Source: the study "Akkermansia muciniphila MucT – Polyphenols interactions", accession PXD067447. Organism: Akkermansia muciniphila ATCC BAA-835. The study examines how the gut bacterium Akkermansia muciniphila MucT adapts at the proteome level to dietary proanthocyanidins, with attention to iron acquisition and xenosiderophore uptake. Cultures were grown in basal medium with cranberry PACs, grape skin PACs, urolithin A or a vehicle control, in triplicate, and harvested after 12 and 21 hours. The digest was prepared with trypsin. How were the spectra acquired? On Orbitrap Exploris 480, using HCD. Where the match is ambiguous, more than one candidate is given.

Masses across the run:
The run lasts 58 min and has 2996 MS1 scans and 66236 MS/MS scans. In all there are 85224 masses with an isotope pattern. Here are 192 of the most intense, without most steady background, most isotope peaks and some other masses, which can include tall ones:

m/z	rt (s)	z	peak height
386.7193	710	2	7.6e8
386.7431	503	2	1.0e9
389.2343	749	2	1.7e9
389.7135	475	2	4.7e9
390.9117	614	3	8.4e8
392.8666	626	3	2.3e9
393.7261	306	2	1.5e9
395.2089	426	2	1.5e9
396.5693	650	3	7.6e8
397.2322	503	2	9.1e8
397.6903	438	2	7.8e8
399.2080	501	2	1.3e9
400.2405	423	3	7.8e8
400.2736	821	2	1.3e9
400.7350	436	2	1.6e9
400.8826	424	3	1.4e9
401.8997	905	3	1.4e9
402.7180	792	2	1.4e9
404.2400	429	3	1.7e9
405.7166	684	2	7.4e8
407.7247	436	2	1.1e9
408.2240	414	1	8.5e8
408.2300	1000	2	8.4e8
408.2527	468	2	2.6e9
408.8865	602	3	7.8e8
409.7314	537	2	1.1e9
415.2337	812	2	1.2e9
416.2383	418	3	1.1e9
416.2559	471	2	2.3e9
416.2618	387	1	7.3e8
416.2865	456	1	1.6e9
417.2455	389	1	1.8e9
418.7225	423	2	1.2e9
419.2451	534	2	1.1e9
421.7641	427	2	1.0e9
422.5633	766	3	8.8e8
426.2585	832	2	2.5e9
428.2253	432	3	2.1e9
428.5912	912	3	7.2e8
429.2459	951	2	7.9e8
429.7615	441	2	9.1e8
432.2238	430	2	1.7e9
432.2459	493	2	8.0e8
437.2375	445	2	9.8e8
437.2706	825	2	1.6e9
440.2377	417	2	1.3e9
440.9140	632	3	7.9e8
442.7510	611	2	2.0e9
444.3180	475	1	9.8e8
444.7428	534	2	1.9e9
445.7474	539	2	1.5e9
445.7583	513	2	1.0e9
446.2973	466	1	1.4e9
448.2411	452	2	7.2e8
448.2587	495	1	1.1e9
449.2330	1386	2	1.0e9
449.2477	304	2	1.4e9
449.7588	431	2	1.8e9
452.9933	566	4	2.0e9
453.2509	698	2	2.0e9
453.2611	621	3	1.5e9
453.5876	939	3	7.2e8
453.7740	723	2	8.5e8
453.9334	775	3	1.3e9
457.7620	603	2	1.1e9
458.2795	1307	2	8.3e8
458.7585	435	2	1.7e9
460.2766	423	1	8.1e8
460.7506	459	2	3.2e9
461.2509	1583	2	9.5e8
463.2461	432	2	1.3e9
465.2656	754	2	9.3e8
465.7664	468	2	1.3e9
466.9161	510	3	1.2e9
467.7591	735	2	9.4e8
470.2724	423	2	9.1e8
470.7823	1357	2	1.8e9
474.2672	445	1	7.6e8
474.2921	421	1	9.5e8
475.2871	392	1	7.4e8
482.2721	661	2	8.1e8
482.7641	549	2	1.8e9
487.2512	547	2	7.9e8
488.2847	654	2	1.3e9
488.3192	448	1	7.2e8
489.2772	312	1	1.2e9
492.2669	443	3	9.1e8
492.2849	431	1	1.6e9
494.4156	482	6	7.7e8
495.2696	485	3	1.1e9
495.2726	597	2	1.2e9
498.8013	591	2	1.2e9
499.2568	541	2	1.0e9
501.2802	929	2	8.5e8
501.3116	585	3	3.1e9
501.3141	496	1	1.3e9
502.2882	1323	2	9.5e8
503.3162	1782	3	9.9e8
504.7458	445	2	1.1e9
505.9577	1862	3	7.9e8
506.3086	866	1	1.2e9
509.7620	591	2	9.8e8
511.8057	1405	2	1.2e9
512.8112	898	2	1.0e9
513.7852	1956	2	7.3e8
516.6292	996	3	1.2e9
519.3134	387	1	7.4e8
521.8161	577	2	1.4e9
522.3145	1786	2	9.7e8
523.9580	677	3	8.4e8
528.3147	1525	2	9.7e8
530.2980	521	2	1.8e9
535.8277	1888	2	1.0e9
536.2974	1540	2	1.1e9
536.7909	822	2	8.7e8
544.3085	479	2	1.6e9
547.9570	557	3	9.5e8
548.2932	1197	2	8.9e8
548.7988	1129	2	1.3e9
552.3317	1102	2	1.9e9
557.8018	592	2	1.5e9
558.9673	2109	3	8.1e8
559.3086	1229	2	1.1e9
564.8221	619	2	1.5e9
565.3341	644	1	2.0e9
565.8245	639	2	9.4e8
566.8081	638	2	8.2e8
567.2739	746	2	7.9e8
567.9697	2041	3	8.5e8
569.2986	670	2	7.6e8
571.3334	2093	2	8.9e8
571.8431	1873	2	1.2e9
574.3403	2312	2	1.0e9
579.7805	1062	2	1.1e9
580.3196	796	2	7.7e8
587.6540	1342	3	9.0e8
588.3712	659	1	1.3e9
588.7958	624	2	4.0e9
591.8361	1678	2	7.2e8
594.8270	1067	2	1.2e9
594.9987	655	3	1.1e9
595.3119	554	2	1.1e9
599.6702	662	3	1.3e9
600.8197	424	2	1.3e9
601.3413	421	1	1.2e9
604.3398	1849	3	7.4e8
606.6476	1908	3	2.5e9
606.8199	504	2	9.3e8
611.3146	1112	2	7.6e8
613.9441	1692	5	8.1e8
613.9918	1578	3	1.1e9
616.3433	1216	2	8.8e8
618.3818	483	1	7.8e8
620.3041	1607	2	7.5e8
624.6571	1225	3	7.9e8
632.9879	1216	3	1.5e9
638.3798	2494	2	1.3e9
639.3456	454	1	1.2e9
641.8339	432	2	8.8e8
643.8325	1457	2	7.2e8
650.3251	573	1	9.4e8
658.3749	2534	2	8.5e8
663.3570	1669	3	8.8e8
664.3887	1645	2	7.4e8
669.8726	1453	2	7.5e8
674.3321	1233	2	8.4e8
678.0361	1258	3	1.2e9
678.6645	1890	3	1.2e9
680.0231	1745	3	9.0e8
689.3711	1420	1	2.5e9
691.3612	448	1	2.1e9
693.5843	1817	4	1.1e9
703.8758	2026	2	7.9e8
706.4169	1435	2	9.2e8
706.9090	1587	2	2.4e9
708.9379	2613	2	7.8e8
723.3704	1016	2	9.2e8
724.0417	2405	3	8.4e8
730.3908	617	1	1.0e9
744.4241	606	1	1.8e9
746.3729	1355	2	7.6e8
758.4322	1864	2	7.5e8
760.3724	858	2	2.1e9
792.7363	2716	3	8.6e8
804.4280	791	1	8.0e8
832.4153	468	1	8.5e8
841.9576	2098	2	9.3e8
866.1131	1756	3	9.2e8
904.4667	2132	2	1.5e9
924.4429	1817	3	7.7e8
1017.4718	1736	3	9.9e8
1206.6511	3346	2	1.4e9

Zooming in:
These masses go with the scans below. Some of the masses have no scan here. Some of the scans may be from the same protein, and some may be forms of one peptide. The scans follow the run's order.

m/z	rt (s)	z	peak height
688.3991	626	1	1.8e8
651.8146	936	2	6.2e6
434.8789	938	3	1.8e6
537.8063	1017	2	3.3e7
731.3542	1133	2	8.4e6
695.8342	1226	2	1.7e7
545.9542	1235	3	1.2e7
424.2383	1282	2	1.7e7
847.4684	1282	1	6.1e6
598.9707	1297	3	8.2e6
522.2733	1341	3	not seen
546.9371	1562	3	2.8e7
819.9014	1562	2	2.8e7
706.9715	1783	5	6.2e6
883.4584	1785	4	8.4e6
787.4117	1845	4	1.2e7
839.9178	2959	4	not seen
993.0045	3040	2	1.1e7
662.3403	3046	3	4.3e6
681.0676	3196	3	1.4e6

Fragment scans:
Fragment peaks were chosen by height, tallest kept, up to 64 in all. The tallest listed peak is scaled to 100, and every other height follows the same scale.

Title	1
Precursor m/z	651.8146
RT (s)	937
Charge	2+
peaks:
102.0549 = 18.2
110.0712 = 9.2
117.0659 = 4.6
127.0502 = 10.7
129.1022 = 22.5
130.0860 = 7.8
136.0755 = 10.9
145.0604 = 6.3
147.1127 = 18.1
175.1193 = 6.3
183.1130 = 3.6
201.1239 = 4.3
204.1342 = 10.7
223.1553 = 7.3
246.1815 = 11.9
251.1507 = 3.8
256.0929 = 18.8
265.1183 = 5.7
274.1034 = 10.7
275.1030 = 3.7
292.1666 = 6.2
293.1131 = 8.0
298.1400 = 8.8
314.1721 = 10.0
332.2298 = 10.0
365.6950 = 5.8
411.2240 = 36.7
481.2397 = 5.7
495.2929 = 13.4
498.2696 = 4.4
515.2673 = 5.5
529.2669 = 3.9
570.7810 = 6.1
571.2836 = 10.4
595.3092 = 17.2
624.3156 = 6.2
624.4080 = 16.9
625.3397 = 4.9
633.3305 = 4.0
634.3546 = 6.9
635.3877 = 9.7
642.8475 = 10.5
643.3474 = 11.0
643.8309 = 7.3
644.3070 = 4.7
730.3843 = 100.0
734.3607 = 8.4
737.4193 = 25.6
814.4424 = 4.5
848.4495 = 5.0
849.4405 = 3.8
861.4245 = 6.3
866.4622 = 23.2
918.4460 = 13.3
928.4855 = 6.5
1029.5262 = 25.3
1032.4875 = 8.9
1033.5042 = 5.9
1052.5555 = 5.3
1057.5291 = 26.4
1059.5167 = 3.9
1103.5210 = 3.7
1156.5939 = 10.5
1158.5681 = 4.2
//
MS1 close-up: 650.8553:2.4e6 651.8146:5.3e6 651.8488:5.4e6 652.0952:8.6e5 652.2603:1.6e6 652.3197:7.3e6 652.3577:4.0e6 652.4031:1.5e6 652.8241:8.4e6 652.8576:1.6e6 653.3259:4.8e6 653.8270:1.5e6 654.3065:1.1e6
Assigned peaks:
mz,ion
147.1127,y1 +K
204.1342,y2 +G
332.2298,y3 +K
495.2929,y4 +Y
737.4193,y6 +LE
866.4622,y7 +E
1029.5262,y8 +Y
515.2673,y8++
1158.5681,y9 +E
145.0604,b2 +GS
274.1034,b3 +E
129.1022,y1-H2O
130.0860,y1-NH3
848.4495,y7-H2O
849.4405,y7-NH3
570.7810,y9-H2O++
127.0502,b2-H2O
256.0929,b3-H2O
117.0659,a2
102.0549,immonium E
136.0755,immonium Y
Putative IDs:
- GSEYELEYKGK 0.99
From: UDP-N-acetylmuramoyl-L-alanyl-D-glutamate--2,6-diaminopimelate ligase (murE, B2UPL3)
Looks chimeric with: LSANGMPSASAAAR [z=2] - y1 175.1193, b2 201.1239, y7 633.3305, y8 730.3843, y9 861.4245, y10 918.4460, y11 1032.4875, y12 1103.5210

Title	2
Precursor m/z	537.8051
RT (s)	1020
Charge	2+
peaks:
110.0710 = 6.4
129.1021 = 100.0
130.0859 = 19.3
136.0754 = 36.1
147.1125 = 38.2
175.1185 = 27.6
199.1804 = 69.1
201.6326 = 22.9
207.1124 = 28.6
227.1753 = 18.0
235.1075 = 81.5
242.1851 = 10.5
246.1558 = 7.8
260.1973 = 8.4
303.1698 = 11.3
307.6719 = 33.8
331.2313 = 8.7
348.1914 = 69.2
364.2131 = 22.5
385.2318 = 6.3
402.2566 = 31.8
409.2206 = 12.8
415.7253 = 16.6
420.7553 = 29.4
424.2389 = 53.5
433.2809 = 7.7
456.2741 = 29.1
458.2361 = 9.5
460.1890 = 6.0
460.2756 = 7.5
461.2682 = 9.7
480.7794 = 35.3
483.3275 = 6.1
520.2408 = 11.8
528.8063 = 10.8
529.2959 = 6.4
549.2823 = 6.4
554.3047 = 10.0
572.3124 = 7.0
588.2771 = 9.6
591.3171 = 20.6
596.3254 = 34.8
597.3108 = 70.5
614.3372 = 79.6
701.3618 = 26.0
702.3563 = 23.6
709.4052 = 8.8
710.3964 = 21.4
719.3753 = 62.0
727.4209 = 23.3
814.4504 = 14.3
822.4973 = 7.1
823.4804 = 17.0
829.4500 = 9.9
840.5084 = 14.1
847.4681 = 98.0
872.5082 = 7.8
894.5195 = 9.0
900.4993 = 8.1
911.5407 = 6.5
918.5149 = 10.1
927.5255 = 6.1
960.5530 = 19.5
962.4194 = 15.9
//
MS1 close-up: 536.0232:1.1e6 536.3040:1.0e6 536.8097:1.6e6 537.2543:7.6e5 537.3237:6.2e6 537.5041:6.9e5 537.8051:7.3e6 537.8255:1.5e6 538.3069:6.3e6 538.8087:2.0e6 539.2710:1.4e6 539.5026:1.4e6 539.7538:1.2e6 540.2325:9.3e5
Assigned peaks:
mz,ion
175.1185,y1 +R
246.1558,y2 +A
402.2566,y3 +R
614.3372,y5 +PD
307.6719,y5++
727.4209,y6 +I
364.2131,y6++
840.5084,y7 +I
420.7553,y7++
911.5407,y8 +A
456.2741,y8++
235.1075,b2 +YA
348.1914,b3 +I
829.4500,b7
900.4993,b8 +A
385.2318,y3-NH3
596.3254,y5-H2O
597.3108,y5-NH3
709.4052,y6-H2O
710.3964,y6-NH3
822.4973,y7-H2O
823.4804,y7-NH3
894.5195,y8-NH3
207.1124,a2
529.2959,p-NH3++
199.1804,int(II-CO)
227.1753,int(II)
136.0754,immonium Y
Putative IDs:
- YAIIPDRAR 0.99
From: UDP-N-acetylmuramoyl-L-alanyl-D-glutamate--2,6-diaminopimelate ligase (murE, B2UPL3)

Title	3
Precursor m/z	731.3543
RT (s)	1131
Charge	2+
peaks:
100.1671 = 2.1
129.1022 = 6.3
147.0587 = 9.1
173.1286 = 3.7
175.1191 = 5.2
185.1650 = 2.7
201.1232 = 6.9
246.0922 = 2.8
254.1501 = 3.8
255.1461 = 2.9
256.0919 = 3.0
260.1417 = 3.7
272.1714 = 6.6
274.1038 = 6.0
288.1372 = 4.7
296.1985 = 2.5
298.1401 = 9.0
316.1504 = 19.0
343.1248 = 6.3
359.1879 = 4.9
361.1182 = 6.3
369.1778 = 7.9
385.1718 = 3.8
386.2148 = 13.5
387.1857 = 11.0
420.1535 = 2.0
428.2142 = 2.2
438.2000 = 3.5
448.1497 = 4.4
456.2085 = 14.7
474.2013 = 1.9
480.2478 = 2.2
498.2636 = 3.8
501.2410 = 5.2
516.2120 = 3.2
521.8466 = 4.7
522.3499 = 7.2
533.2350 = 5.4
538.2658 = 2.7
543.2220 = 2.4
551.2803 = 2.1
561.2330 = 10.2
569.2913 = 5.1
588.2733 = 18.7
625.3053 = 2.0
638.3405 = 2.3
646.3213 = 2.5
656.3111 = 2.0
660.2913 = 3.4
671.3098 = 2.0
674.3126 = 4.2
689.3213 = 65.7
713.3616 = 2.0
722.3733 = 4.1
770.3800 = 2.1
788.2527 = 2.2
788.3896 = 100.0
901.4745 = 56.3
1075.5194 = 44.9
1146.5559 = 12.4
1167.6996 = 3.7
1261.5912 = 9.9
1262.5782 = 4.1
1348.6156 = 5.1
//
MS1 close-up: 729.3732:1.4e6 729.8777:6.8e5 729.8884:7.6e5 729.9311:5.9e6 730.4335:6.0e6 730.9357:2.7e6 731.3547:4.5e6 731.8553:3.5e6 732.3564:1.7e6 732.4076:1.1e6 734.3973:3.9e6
Assigned peaks:
mz,ion
175.1191,y1 +R
272.1714,y2 +P
386.2148,y3 +N
501.2410,y4 +D
588.2733,y5 +S
689.3213,y6 +T
788.3896,y7 +V
901.4745,y8 +I
1075.5194,y9 +C[Propionamide]
538.2658,y9++
1146.5559,y10 +A
1261.5912,y11 +D
1348.6156,y12 +S
201.1232,b2 +LS
316.1504,b3 +D
387.1857,b4 +A
561.2330,b5 +C[Propionamide]
674.3126,b6 +I
255.1461,y2-NH3
671.3098,y6-H2O
770.3800,y7-H2O
298.1401,b3-H2O
369.1778,b4-H2O
543.2220,b5-H2O
656.3111,b6-H2O
173.1286,a2
533.2350,a5
646.3213,a6
246.0922,int(AC[Propionamide])
256.0919,int(SDA-H2O)
260.1417,int(C[Propionamide]I-CO)
274.1038,int(SDA)
288.1372,int(C[Propionamide]I)
361.1182,int(DAC[Propionamide])
448.1497,int(SDAC[Propionamide])
474.2013,int(DAC[Propionamide]I)
Putative IDs:
- LSDAC[Propionamide]IVTSDNPR 0.90
From: UDP-N-acetylmuramoyl-L-alanyl-D-glutamate--2,6-diaminopimelate ligase (murE, B2UPL3)

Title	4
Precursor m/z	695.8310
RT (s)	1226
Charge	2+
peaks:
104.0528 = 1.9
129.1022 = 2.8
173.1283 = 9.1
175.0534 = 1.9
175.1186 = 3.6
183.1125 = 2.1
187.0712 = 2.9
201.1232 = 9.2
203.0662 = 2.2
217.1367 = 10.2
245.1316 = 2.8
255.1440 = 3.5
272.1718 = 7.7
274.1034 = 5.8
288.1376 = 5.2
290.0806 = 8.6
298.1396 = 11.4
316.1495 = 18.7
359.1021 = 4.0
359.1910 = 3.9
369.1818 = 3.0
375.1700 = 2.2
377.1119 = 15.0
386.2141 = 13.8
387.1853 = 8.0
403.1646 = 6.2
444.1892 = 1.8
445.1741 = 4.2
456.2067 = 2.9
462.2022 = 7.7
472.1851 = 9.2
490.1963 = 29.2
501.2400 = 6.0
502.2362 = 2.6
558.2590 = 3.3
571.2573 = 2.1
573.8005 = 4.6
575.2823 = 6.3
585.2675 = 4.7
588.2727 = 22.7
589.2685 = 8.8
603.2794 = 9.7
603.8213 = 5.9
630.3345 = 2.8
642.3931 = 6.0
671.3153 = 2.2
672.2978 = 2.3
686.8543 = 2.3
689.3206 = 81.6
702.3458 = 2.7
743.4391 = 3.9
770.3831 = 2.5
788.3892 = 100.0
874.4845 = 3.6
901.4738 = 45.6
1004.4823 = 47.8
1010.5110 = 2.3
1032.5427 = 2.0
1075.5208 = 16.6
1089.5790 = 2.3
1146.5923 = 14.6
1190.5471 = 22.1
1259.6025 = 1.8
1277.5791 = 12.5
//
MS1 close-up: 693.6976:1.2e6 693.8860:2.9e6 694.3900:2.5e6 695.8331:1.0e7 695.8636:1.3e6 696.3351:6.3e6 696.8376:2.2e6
Against scan 3, this peptide measures about 71.05 Da lighter. The peaks in common include scan 3's y1, y2, y3, y4, y5, y6, y7 and y8. Moved by the same mass: scan 3's b5 to 490.1963, b6 to 603.2794, y9 to 1004.4823, y10 to 1075.5208, y11 to 1190.5471.
Assigned peaks:
mz,ion
175.1186,y1 +R
272.1718,y2 +P
386.2141,y3 +N
501.2400,y4 +D
588.2727,y5 +S
689.3206,y6 +T
788.3892,y7 +V
901.4738,y8 +I
1004.4823,y9 +C
1075.5208,y10 +A
1190.5471,y11 +D
1277.5791,y12 +S
201.1232,b2 +LS
316.1495,b3 +D
387.1853,b4 +A
490.1963,b5 +C
603.2794,b6 +I
702.3458,b7 +V
255.1440,y2-NH3
671.3153,y6-H2O
672.2978,y6-NH3
770.3831,y7-H2O
183.1125,b2-H2O
298.1396,b3-H2O
472.1851,b5-H2O
585.2675,b6-H2O
173.1283,a2
359.1910,a4
462.2022,a5
575.2823,a6
175.0534,int(AC)
187.0712,int(DA)
203.0662,int(SD)
274.1034,int(SDA)
288.1376,int(ACI)
290.0806,int(DAC)
377.1119,int(SDAC)
403.1646,int(DACI)
Putative IDs:
- LSDACIVTSDNPR 0.90
From: UDP-N-acetylmuramoyl-L-alanyl-D-glutamate--2,6-diaminopimelate ligase (murE, B2UPL3)

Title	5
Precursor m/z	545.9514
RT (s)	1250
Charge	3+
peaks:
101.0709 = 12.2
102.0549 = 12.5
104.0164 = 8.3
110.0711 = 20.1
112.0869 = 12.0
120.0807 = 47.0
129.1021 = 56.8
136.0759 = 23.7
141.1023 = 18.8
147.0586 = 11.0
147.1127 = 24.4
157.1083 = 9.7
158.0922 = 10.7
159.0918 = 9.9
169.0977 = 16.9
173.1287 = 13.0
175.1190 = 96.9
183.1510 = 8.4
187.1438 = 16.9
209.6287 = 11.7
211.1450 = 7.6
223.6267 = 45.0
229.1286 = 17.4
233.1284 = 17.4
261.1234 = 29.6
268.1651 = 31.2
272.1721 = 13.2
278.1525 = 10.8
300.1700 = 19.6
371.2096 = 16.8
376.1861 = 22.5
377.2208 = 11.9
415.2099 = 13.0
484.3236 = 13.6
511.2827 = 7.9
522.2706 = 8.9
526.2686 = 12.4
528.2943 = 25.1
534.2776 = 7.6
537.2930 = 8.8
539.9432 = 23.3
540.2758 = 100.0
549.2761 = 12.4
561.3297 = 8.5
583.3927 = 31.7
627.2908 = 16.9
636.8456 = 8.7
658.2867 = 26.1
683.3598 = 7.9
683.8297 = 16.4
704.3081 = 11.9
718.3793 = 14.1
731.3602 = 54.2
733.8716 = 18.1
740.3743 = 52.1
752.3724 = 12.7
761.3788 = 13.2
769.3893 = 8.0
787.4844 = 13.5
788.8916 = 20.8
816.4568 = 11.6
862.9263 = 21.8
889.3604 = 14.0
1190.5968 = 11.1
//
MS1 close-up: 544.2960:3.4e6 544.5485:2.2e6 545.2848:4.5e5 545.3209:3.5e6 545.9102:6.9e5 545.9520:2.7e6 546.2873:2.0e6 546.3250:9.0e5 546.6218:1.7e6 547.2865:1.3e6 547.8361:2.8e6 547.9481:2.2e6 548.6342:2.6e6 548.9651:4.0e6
Assigned peaks:
mz,ion
175.1190,y1 +R
223.6267,y3++ +RD
627.2908,y11++
683.8297,y12++ +I
740.3743,y13++ +L
484.3236,b4
583.3927,b5 +V
787.4844,b7 +FG
1190.5968,b11
731.3602,b13++ +RD
157.1083,y1-H2O
158.0922,y1-NH3
658.2867,y6-NH3
889.3604,y8-NH3
539.9432,p-H2O+++
540.2758,p-NH3+++
112.0869,immonium R-NH3
120.0807,immonium F
Putative IDs:
- RLITVFGC[Propionamide]GGDRDR 0.75
- something unlisted 0.25
From: UDP-N-acetylmuramoyl-L-alanyl-D-glutamate--2,6-diaminopimelate ligase (murE, B2UPL3), if the peptide is right

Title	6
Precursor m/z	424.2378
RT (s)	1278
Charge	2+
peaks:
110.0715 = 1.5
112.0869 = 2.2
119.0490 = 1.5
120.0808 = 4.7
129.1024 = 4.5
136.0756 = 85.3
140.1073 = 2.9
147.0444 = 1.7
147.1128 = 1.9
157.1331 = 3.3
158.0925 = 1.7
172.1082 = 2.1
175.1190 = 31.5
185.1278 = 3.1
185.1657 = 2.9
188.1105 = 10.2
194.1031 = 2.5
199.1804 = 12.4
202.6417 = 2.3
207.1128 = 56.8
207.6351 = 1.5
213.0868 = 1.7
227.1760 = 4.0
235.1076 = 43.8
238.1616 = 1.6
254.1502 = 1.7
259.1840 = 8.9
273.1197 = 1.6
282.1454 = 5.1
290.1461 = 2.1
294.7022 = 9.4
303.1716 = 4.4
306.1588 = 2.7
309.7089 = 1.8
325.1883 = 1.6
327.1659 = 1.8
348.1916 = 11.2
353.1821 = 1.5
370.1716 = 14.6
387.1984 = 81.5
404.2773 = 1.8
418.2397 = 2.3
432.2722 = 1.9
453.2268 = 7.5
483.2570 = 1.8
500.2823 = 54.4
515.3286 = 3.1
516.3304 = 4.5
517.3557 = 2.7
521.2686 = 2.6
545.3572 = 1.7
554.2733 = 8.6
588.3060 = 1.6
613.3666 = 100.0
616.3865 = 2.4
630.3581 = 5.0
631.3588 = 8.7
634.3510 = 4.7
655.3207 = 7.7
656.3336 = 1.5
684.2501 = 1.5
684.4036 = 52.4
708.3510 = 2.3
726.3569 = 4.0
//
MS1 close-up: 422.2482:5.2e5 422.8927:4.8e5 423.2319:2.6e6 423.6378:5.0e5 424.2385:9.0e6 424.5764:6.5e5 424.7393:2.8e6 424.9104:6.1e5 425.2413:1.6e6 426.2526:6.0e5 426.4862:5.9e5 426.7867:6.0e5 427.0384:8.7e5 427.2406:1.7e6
Relative to scan 2, the neutral mass is about 227.13 Da lighter. Recurring here: scan 2's b2, b3 and y1. Shifted by that mass: scan 2's y5 to 387.1984 (y3 here), y6 to 500.2823 (y4 here), y7 to 613.3666 (y5 here), y8 to 684.4036 (y6 here).
Assigned peaks:
mz,ion
175.1190,y1 +R
290.1461,y2 +D
387.1984,y3 +P
500.2823,y4 +I
613.3666,y5 +I
684.4036,y6 +A
235.1076,b2 +YA
348.1916,b3 +I
158.0925,y1-NH3
273.1197,y2-NH3
370.1716,y3-NH3
483.2570,y4-NH3
207.1128,a2
157.1331,int(AI-CO)
185.1278,int(AI)
199.1804,int(II-CO)
213.0868,int(PD)
227.1760,int(II)
112.0869,immonium R-NH3
136.0756,immonium Y
Putative IDs:
- YAIIPDR 0.99
From: UDP-N-acetylmuramoyl-L-alanyl-D-glutamate--2,6-diaminopimelate ligase (murE, B2UPL3)

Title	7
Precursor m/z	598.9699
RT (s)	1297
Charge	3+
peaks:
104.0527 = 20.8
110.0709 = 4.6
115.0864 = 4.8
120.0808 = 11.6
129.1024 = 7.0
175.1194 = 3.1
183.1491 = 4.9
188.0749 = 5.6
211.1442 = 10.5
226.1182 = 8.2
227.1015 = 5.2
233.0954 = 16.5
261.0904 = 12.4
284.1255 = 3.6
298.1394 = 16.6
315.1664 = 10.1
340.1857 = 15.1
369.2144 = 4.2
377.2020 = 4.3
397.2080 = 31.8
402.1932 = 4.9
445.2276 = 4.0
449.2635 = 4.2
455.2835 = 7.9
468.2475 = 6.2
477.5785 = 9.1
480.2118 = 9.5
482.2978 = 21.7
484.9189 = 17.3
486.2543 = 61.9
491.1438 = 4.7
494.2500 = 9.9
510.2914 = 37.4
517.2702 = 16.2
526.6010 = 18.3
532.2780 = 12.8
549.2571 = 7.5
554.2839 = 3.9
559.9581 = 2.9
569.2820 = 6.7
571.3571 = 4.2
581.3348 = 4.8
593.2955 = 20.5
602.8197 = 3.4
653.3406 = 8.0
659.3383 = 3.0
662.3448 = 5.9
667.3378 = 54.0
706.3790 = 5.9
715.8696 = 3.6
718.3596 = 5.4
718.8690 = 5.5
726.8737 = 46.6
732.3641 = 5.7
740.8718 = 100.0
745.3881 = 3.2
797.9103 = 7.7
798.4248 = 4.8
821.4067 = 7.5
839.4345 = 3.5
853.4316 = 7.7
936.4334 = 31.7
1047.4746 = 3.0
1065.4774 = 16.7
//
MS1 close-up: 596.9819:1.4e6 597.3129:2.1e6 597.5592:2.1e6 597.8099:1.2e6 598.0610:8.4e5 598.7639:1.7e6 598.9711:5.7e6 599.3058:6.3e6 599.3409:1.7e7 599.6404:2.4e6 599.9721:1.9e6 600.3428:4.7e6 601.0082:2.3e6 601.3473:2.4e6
Assigned peaks:
mz,ion
315.1664,y3 +PQA
402.1932,b3 +RNM
549.2571,b4 +F
662.3448,b5 +I
602.8197,b9++
667.3378,b10++ +E
740.8718,b11++ +F
853.4316,b13++ +PQ
298.1394,y3-NH3
732.3641,b11-NH3++
593.2955,p-NH3+++
104.0527,immonium M
120.0808,immonium F
Putative IDs:
- RNMFIKEREEFPQA 0.99
From: UDP-N-acetylmuramoyl-L-alanyl-D-glutamate--2,6-diaminopimelate ligase (murE, B2UPL3)
Looks chimeric with: MEDDIICTEK [z=2] - b2 261.0904, y3 377.2020, y4 480.2118, b4 491.1438, y6 706.3790, y7 821.4067, y8 936.4334, y9 1065.4774

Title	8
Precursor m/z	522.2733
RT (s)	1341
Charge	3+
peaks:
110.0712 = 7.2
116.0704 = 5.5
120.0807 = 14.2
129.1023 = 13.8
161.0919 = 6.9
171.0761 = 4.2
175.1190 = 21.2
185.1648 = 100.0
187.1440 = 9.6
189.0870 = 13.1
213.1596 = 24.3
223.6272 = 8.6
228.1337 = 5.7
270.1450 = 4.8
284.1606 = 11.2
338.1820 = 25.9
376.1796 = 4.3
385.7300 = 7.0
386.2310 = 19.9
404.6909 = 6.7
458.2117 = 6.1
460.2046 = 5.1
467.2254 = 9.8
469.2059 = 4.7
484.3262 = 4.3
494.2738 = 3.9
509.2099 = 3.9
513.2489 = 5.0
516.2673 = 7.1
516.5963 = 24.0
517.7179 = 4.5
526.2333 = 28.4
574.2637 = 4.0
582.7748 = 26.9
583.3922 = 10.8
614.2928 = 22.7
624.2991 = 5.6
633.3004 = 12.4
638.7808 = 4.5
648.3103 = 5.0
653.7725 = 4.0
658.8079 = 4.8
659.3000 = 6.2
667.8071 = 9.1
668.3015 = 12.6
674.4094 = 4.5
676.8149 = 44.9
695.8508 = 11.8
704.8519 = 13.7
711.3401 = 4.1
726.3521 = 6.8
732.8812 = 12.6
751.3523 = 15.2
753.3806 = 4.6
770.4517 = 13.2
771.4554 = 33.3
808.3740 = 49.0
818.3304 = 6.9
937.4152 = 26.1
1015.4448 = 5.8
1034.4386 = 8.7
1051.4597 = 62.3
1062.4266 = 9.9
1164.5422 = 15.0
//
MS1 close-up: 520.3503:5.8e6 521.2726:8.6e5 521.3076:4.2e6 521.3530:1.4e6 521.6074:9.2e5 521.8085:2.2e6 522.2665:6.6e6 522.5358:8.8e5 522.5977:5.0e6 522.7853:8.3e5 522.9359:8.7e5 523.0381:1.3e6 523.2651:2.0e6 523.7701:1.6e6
Assigned peaks:
mz,ion
175.1190,y1 +R
223.6272,y3++ +RD
648.3103,y12++
704.8519,y13++ +L
484.3262,b4
583.3922,b5 +V
695.8508,b13++
818.3304,y8-NH3
770.4517,b7-NH3
385.7300,b7-NH3++
516.2673,p-H2O+++
516.5963,p-NH3+++
120.0807,immonium F
Putative IDs:
- RLITVFGCGGDRDR 0.90
From: UDP-N-acetylmuramoyl-L-alanyl-D-glutamate--2,6-diaminopimelate ligase (murE, B2UPL3)
Looks chimeric with: LVSTINEGHFEYR [z=3] - b2 213.1596, y2 338.1820, y3 467.2254, y4 614.2928, y5 751.3523, y6 808.3740, y7 937.4152, y8 1051.4597, y9 1164.5422

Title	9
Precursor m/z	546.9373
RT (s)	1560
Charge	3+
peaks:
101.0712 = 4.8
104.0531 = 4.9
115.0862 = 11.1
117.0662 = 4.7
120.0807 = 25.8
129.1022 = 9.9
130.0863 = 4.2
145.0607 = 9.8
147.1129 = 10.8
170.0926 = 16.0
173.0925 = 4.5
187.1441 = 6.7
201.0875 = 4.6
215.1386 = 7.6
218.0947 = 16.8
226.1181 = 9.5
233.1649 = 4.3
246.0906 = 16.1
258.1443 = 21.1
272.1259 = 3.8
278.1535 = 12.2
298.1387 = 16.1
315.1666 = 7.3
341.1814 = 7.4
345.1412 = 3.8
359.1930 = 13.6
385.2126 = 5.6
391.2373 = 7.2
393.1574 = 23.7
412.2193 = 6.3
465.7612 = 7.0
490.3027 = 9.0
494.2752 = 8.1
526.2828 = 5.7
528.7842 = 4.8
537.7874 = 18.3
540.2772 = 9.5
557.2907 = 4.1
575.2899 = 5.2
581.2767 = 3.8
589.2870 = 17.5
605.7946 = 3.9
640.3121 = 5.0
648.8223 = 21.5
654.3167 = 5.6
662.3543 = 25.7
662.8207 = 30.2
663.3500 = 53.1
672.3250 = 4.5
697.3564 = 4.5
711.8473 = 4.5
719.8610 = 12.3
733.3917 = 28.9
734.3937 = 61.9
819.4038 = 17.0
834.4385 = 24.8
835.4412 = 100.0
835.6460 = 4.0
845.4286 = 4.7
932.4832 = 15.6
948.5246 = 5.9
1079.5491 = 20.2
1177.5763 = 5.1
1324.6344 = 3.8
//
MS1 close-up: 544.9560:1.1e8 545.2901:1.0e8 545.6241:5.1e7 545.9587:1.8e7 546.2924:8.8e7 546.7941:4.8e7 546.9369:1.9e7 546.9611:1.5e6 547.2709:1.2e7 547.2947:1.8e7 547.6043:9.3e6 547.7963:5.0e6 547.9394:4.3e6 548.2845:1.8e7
Compared with scan 7, this peptide measures about 156.10 Da lighter. The peaks in common include that scan's y3. Shifted by that mass, divided by the ion's charge: that scan's b3 to 246.0906 (b2 here), b4 to 393.1574 (b3 here), b10++ to 589.2870 (b9++ here), b11++ to 662.8207 (b10++ here).
Assigned peaks:
mz,ion
315.1666,y3 +PQA
697.3564,y11++
246.0906,b2 +NM
393.1574,b3 +F
1177.5763,b9
589.2870,b9++
1324.6344,b10 +F
662.8207,b10++
201.0875,y2-NH3
298.1387,y3-NH3
218.0947,a2
101.0712,immonium Q
104.0531,immonium M
120.0807,immonium F
Putative IDs:
- NMFIKEREEFPQA 0.90
From: UDP-N-acetylmuramoyl-L-alanyl-D-glutamate--2,6-diaminopimelate ligase (murE, B2UPL3)
Looks chimeric with: SGLTAGDVLMK [z=2] - b2 145.0607, y1 147.1129, b3 258.1443, y2 278.1535, b4 359.1930, y3 391.2373, y4 490.3027, y6 662.3543, y7 733.3917, y8 834.4385

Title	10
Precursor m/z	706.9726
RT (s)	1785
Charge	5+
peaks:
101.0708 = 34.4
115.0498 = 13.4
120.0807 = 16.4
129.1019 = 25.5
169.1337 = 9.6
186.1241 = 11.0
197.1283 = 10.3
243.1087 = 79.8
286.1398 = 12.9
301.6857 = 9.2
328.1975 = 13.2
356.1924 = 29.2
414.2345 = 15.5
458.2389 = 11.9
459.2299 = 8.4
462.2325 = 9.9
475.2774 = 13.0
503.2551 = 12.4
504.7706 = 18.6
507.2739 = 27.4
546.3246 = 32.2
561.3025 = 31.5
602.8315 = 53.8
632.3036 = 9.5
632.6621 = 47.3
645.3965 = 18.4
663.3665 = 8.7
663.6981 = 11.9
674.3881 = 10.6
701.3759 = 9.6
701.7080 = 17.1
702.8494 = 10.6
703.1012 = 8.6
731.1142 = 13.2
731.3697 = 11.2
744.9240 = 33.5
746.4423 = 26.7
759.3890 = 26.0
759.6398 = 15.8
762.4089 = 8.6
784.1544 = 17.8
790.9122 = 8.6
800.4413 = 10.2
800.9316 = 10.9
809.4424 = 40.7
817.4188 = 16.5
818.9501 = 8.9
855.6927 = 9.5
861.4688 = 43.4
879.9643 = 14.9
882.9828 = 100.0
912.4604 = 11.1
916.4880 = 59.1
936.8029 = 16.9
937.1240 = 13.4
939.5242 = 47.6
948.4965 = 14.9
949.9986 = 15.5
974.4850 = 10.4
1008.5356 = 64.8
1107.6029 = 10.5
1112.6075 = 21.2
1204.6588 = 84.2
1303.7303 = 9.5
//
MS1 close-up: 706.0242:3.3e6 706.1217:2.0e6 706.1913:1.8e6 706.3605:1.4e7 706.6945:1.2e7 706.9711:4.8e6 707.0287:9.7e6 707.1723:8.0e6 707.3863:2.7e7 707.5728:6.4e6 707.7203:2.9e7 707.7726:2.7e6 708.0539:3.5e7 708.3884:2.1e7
Assigned peaks:
mz,ion
301.6857,y5++
286.1398,b3 +LGD
1303.7303,b13
790.9122,b15++ +NY
101.0708,immonium Q
120.0807,immonium F
Putative IDs:
- LGDIVLIAGKGHENYQELSTGRIDFSDAKEVR 0.60
- something unlisted 0.40
From: UDP-N-acetylmuramoyl-L-alanyl-D-glutamate--2,6-diaminopimelate ligase (murE, B2UPL3), if the peptide is right

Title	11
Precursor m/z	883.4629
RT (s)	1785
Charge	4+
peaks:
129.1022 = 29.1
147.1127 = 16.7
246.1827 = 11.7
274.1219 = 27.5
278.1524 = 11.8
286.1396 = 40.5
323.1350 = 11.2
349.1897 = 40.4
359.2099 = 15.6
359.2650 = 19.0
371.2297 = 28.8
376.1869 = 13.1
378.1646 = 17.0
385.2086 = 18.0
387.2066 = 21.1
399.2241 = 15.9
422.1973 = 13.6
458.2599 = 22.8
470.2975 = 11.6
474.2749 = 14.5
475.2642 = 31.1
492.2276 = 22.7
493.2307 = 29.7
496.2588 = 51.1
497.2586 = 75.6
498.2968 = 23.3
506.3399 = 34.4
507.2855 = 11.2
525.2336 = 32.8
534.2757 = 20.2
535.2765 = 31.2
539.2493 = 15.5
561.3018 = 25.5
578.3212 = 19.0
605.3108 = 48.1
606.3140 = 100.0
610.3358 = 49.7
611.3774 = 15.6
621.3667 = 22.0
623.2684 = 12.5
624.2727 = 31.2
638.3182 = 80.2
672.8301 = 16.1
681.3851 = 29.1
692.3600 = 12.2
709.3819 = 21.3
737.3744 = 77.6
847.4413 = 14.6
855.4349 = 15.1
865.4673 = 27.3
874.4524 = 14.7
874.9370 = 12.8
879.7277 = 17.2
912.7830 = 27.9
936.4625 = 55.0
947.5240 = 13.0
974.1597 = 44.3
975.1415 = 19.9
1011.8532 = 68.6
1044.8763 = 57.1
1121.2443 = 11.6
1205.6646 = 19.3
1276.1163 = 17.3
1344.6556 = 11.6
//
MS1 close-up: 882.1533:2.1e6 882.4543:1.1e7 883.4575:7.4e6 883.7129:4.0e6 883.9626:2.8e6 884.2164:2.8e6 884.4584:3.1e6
Assigned peaks:
mz,ion
847.4413,y15++
1276.1163,y22++
912.7830,y24+++ +GK
936.4625,y25+++ +A
974.1597,y26+++ +I
1011.8532,y27+++ +L
1044.8763,y28+++ +V
286.1396,b3 +LGD
399.2241,b4 +I
498.2968,b5 +V
611.3774,b6 +L
371.2297,a4
470.2975,a5
376.1869,int(IDF)
385.2086,int(GDIV)
Putative IDs:
- LGDIVLIAGKGHENYQELSTGRIDFSDAKEVR 0.90
From: UDP-N-acetylmuramoyl-L-alanyl-D-glutamate--2,6-diaminopimelate ligase (murE, B2UPL3)

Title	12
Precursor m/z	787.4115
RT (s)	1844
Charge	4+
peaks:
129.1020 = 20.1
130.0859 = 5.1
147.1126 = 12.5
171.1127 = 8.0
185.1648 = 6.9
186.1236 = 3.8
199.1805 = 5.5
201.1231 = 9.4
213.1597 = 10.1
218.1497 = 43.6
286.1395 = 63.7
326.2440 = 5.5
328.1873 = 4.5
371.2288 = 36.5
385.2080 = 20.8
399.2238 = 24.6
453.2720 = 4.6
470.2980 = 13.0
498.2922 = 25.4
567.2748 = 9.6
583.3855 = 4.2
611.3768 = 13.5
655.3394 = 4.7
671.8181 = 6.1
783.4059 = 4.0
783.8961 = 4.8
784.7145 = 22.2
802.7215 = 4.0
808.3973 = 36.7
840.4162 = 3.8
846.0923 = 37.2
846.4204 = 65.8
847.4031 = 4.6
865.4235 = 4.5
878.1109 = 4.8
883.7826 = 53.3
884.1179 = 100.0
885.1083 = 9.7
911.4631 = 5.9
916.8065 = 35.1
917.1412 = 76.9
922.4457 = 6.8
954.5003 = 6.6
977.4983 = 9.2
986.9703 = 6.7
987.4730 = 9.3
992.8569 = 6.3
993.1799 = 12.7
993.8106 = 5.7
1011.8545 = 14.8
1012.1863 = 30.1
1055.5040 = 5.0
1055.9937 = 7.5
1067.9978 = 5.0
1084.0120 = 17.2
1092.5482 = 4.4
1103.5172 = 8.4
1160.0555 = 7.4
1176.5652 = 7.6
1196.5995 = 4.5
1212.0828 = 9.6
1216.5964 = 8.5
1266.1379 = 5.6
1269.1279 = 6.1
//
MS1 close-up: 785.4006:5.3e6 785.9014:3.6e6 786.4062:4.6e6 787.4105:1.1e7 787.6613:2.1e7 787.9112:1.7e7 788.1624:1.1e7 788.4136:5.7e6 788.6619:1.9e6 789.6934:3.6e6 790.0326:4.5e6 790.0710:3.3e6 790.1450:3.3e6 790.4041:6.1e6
Compared with scan 11, the neutral mass is about 384.21 Da lighter. Shared peaks include scan 11's b3, b4, b5 and b6. Shifted by that mass, divided by the ion's charge: scan 11's y15++ to 655.3394 (y12++ here), y22++ to 1084.0120 (y19++ here), y24+++ to 784.7145 (y21+++ here), y25+++ to 808.3973 (y22+++ here), y26+++ to 846.0923 (y23+++ here).
Assigned peaks:
mz,ion
147.1126,y1 +K
218.1497,y2 +A
567.2748,y5 +FSD
1196.5995,y11
655.3394,y12++ +L
783.8961,y14++ +QE
865.4235,y15++ +Y
922.4457,y16++ +N
986.9703,y17++ +E
1055.5040,y18++ +H
1084.0120,y19++ +G
1176.5652,y21++ +GK
784.7145,y21+++
1212.0828,y22++ +A
808.3973,y22+++
846.0923,y23+++ +I
883.7826,y24+++ +L
916.8065,y25+++ +V
954.5003,y26+++ +I
992.8569,y27+++ +D
1011.8545,y28+++ +G
171.1127,b2 +LG
286.1395,b3 +D
399.2238,b4 +I
498.2922,b5 +V
611.3768,b6 +L
129.1020,y1-H2O
130.0859,y1-NH3
201.1231,y2-NH3
1092.5482,y10-NH3
371.2288,a4
470.2980,a5
583.3855,a6
185.1648,int(IV-CO)
186.1236,int(GK)
213.1597,int(IV)
326.2440,int(IVL)
328.1873,int(DIV)
385.2080,int(GDIV)
846.4204,y23+++ 13C
884.1179,y24+++ 13C
917.1412,y25+++ 13C
987.4730,y17++ 13C
1012.1863,y28+++ 13C
Putative IDs:
- LGDIVLIAGKGHENYQELSTGRIDFSDAK 0.99
From: UDP-N-acetylmuramoyl-L-alanyl-D-glutamate--2,6-diaminopimelate ligase (murE, B2UPL3)

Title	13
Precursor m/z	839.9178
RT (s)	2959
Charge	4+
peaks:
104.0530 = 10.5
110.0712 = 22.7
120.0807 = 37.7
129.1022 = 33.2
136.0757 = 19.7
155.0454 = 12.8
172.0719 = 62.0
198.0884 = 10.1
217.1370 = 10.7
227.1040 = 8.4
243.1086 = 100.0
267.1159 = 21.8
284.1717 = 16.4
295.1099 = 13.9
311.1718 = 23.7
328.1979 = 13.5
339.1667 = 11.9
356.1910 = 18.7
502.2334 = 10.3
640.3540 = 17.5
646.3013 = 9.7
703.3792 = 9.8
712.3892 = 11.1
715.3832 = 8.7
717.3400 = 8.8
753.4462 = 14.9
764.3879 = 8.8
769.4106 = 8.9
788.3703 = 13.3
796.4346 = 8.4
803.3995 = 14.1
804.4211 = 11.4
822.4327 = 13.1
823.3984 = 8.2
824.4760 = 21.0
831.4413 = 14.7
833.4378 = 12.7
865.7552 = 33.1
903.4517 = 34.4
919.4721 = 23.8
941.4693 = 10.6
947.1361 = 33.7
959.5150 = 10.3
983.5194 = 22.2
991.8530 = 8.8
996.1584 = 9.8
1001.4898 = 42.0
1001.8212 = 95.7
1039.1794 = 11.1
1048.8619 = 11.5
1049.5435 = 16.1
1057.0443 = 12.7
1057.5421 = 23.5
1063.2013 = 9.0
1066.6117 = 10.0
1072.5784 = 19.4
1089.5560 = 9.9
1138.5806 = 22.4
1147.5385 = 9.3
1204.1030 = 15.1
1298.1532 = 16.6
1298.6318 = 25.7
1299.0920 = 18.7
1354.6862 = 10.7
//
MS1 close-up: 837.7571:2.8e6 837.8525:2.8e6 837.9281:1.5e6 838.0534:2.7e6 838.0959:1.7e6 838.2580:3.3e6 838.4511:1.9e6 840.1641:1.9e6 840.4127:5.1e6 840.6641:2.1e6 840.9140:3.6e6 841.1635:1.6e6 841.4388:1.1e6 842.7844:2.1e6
Assigned peaks:
mz,ion
646.3013,y6
717.3400,y7 +A
788.3703,y8 +A
715.3832,y14++
803.3995,b8
104.0530,immonium M
Putative IDs:
- LSDACIVTSDNPRSEEPLSIISQIAAGMPEGR 0.60
- something unlisted 0.40
From: UDP-N-acetylmuramoyl-L-alanyl-D-glutamate--2,6-diaminopimelate ligase (murE, B2UPL3), if the peptide is right

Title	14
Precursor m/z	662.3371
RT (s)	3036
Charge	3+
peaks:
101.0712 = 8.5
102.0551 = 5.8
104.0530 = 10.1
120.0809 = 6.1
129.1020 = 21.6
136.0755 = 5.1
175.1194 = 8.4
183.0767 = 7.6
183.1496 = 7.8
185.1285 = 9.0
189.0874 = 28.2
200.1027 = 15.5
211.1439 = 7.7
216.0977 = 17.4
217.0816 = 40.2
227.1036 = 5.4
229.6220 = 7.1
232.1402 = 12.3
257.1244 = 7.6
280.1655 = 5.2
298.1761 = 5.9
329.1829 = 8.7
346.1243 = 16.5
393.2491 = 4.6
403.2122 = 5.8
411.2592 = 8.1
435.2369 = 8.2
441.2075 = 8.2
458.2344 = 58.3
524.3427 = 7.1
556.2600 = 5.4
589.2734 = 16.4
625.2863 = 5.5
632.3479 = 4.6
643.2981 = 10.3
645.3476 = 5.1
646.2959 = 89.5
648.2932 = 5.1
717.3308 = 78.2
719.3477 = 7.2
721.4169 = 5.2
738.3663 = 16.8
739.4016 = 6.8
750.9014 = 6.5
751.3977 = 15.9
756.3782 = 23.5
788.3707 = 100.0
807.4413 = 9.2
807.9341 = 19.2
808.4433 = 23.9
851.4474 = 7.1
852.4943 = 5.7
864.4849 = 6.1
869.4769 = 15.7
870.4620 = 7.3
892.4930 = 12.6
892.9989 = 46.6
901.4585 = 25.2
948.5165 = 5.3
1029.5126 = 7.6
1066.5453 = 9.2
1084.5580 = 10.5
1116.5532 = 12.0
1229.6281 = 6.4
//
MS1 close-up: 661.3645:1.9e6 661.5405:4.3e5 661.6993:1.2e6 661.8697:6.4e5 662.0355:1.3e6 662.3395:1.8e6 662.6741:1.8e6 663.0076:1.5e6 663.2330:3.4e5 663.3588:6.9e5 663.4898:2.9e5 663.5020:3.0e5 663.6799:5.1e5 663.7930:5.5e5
Assigned peaks:
mz,ion
175.1194,y1 +R
232.1402,y2 +G
458.2344,y4 +PE
229.6220,y4++
589.2734,y5 +M
646.2959,y6 +G
717.3308,y7 +A
788.3707,y8 +A
901.4585,y9 +I
1029.5126,y10 +Q
1116.5532,y11 +S
1229.6281,y12 +I
217.0816,b2 +SE
346.1243,b3 +E
556.2600,b5 +PL
643.2981,b6 +S
756.3782,b7 +I
1084.5580,b10 +ISQ
441.2075,y4-NH3
625.2863,b6-H2O
738.3663,b7-H2O
851.4474,b8-H2O
1066.5453,b10-H2O
189.0874,a2
183.1496,int(PL-CO)
185.1285,int(IA)
200.1027,int(AAG)
211.1439,int(PL)
216.0977,int(SQ)
227.1036,int(EP)
280.1655,int(PLS-H2O)
298.1761,int(PLS)
329.1829,int(ISQ)
411.2592,int(PLSI)
524.3427,int(PLSII)
101.0712,immonium Q
102.0551,immonium E
104.0530,immonium M
Putative IDs:
- SEEPLSIISQIAAGMPEGR 0.99
From: UDP-N-acetylmuramoyl-L-alanyl-D-glutamate--2,6-diaminopimelate ligase (murE, B2UPL3)

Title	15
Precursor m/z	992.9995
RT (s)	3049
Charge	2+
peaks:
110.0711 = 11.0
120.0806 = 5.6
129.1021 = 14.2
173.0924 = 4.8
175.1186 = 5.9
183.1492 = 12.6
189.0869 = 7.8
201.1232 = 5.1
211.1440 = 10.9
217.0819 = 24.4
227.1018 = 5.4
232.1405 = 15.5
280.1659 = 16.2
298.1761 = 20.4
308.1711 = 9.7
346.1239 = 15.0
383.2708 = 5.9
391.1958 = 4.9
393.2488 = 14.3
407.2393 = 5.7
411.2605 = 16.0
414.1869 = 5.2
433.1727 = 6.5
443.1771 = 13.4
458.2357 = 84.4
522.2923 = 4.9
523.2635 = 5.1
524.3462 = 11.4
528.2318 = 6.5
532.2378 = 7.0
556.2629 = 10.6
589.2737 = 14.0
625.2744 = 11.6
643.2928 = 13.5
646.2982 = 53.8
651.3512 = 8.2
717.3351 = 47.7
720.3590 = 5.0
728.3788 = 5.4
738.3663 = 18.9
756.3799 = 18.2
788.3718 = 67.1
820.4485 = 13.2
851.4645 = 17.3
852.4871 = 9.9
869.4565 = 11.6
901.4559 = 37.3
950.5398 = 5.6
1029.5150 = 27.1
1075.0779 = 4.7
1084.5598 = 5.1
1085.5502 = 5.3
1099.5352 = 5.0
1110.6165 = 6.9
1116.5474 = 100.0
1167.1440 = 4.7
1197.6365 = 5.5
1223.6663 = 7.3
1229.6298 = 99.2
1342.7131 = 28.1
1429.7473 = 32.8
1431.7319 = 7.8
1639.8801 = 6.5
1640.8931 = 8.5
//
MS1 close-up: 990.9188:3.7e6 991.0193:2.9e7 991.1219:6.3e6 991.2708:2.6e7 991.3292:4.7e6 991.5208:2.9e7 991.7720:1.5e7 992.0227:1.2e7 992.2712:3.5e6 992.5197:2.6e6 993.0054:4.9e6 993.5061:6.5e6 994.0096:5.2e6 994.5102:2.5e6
Same neutral mass as scan 14, in a different charge state and at about the same time. Shared peaks include scan 14's y5, y6, y7, y8, y9, y10, y11 and y12.
Assigned peaks:
mz,ion
175.1186,y1 +R
232.1405,y2 +G
458.2357,y4 +PE
589.2737,y5 +M
646.2982,y6 +G
717.3351,y7 +A
788.3718,y8 +A
901.4559,y9 +I
1029.5150,y10 +Q
1116.5474,y11 +S
1229.6298,y12 +I
1342.7131,y13 +I
1429.7473,y14 +S
1639.8801,y16 +PL
820.4485,y16++
217.0819,b2 +SE
346.1239,b3 +E
443.1771,b4 +P
556.2629,b5 +L
643.2928,b6 +S
756.3799,b7 +I
869.4565,b8 +I
1084.5598,b10 +SQ
1197.6365,b11 +I
738.3663,b7-H2O
189.0869,a2
728.3788,a7
183.1492,int(PL-CO)
201.1232,int(LS)
211.1440,int(PL)
227.1018,int(EP)
280.1659,int(PLS-H2O)
298.1761,int(PLS)
411.2605,int(PLSI)
524.3462,int(PLSII)
1640.8931,y16 13C
Putative IDs:
- SEEPLSIISQIAAGMPEGR 0.90
From: UDP-N-acetylmuramoyl-L-alanyl-D-glutamate--2,6-diaminopimelate ligase (murE, B2UPL3)

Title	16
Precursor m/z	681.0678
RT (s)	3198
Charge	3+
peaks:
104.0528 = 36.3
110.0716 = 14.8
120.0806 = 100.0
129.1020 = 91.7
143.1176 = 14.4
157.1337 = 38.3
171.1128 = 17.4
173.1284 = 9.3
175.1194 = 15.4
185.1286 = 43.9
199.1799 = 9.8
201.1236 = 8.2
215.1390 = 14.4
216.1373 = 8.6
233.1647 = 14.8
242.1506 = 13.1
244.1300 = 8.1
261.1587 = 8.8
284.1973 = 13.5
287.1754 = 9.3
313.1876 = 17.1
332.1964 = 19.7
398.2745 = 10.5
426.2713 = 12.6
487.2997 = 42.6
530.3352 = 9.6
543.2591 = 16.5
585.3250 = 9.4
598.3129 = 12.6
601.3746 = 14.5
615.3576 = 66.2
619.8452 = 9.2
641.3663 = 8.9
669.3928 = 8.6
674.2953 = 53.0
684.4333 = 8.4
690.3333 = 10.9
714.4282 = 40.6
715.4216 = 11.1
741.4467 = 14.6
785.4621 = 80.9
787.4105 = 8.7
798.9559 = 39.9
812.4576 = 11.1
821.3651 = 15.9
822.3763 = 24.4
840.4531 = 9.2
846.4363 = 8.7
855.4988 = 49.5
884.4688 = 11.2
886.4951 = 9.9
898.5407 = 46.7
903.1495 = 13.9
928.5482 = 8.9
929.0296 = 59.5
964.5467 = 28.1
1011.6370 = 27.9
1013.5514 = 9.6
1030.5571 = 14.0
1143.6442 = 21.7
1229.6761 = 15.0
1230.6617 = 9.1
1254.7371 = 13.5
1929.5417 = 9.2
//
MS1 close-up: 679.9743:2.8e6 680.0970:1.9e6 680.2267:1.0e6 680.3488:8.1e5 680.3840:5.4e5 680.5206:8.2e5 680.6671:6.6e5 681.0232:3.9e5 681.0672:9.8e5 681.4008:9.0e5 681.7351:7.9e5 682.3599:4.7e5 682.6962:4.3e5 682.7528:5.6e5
Assigned peaks:
mz,ion
175.1194,y1 +R
487.2997,y4 +AQL
615.3576,y5 +Q
714.4282,y6 +V
785.4621,y7 +A
898.5407,y8 +L
1011.6370,y9 +L
1254.7371,y11 +DK
684.4333,y12++ +L
741.4467,y13++ +N
798.9559,y14++ +D
855.4988,y15++ +L
929.0296,y16++ +F
964.5467,y17++ +A
185.1286,b2 +LA
332.1964,b3 +F
1030.5571,b9
1143.6442,b10 +L
157.1337,a2
143.1176,int(AV-CO)
171.1128,int(AV)
233.1647,int(FL-CO)
242.1506,int(QL)
244.1300,int(DK)
261.1587,int(FL)
284.1973,int(LAV)
313.1876,int(AQL)
120.0806,immonium F
Putative IDs:
- LAFLDNLDKLLAVQAQLR 0.99
From: Outer membrane protein-like protein (Amuc_1061, B2UR02)

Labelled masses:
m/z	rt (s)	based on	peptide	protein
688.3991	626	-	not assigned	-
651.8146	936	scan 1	GSEYELEYKGK	murE
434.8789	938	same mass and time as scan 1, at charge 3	GSEYELEYKGK	murE
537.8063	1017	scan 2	YAIIPDRAR	murE
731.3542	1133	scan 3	LSDAC[Propionamide]IVTSDNPR	murE
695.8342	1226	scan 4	LSDACIVTSDNPR	murE
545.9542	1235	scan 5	RLITVFGC[Propionamide]GGDRDR (uncertain)	murE, if the peptide is right
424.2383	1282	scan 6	YAIIPDR	murE
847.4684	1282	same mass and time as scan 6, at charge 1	YAIIPDR	murE
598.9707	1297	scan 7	RNMFIKEREEFPQA	murE
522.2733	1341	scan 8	RLITVFGCGGDRDR	murE
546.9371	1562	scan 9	NMFIKEREEFPQA	murE
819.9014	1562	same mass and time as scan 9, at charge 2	NMFIKEREEFPQA	murE
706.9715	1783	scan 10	LGDIVLIAGKGHENYQELSTGRIDFSDAKEVR (uncertain)	murE, if the peptide is right
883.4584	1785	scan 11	LGDIVLIAGKGHENYQELSTGRIDFSDAKEVR	murE
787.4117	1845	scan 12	LGDIVLIAGKGHENYQELSTGRIDFSDAK	murE
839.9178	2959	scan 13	LSDACIVTSDNPRSEEPLSIISQIAAGMPEGR (uncertain)	murE, if the peptide is right
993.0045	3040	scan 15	SEEPLSIISQIAAGMPEGR	murE
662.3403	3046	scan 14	SEEPLSIISQIAAGMPEGR	murE
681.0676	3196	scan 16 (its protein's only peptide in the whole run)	LAFLDNLDKLLAVQAQLR	Outer membrane protein-like protein (B2UR02) (rests on one peptide)

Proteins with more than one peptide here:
- Scans 1, 2, 3, 4, 6, 7, 8, 9, 11, 12, 14 and 15: 10 peptides of UDP-N-acetylmuramoyl-L-alanyl-D-glutamate--2,6-diaminopimelate ligase (murE, B2UPL3). These scans cover residues 285-295, 379-392, 405-445 and 456-501 of its 501 residues. Scans 5, 10 and 13 may belong here too.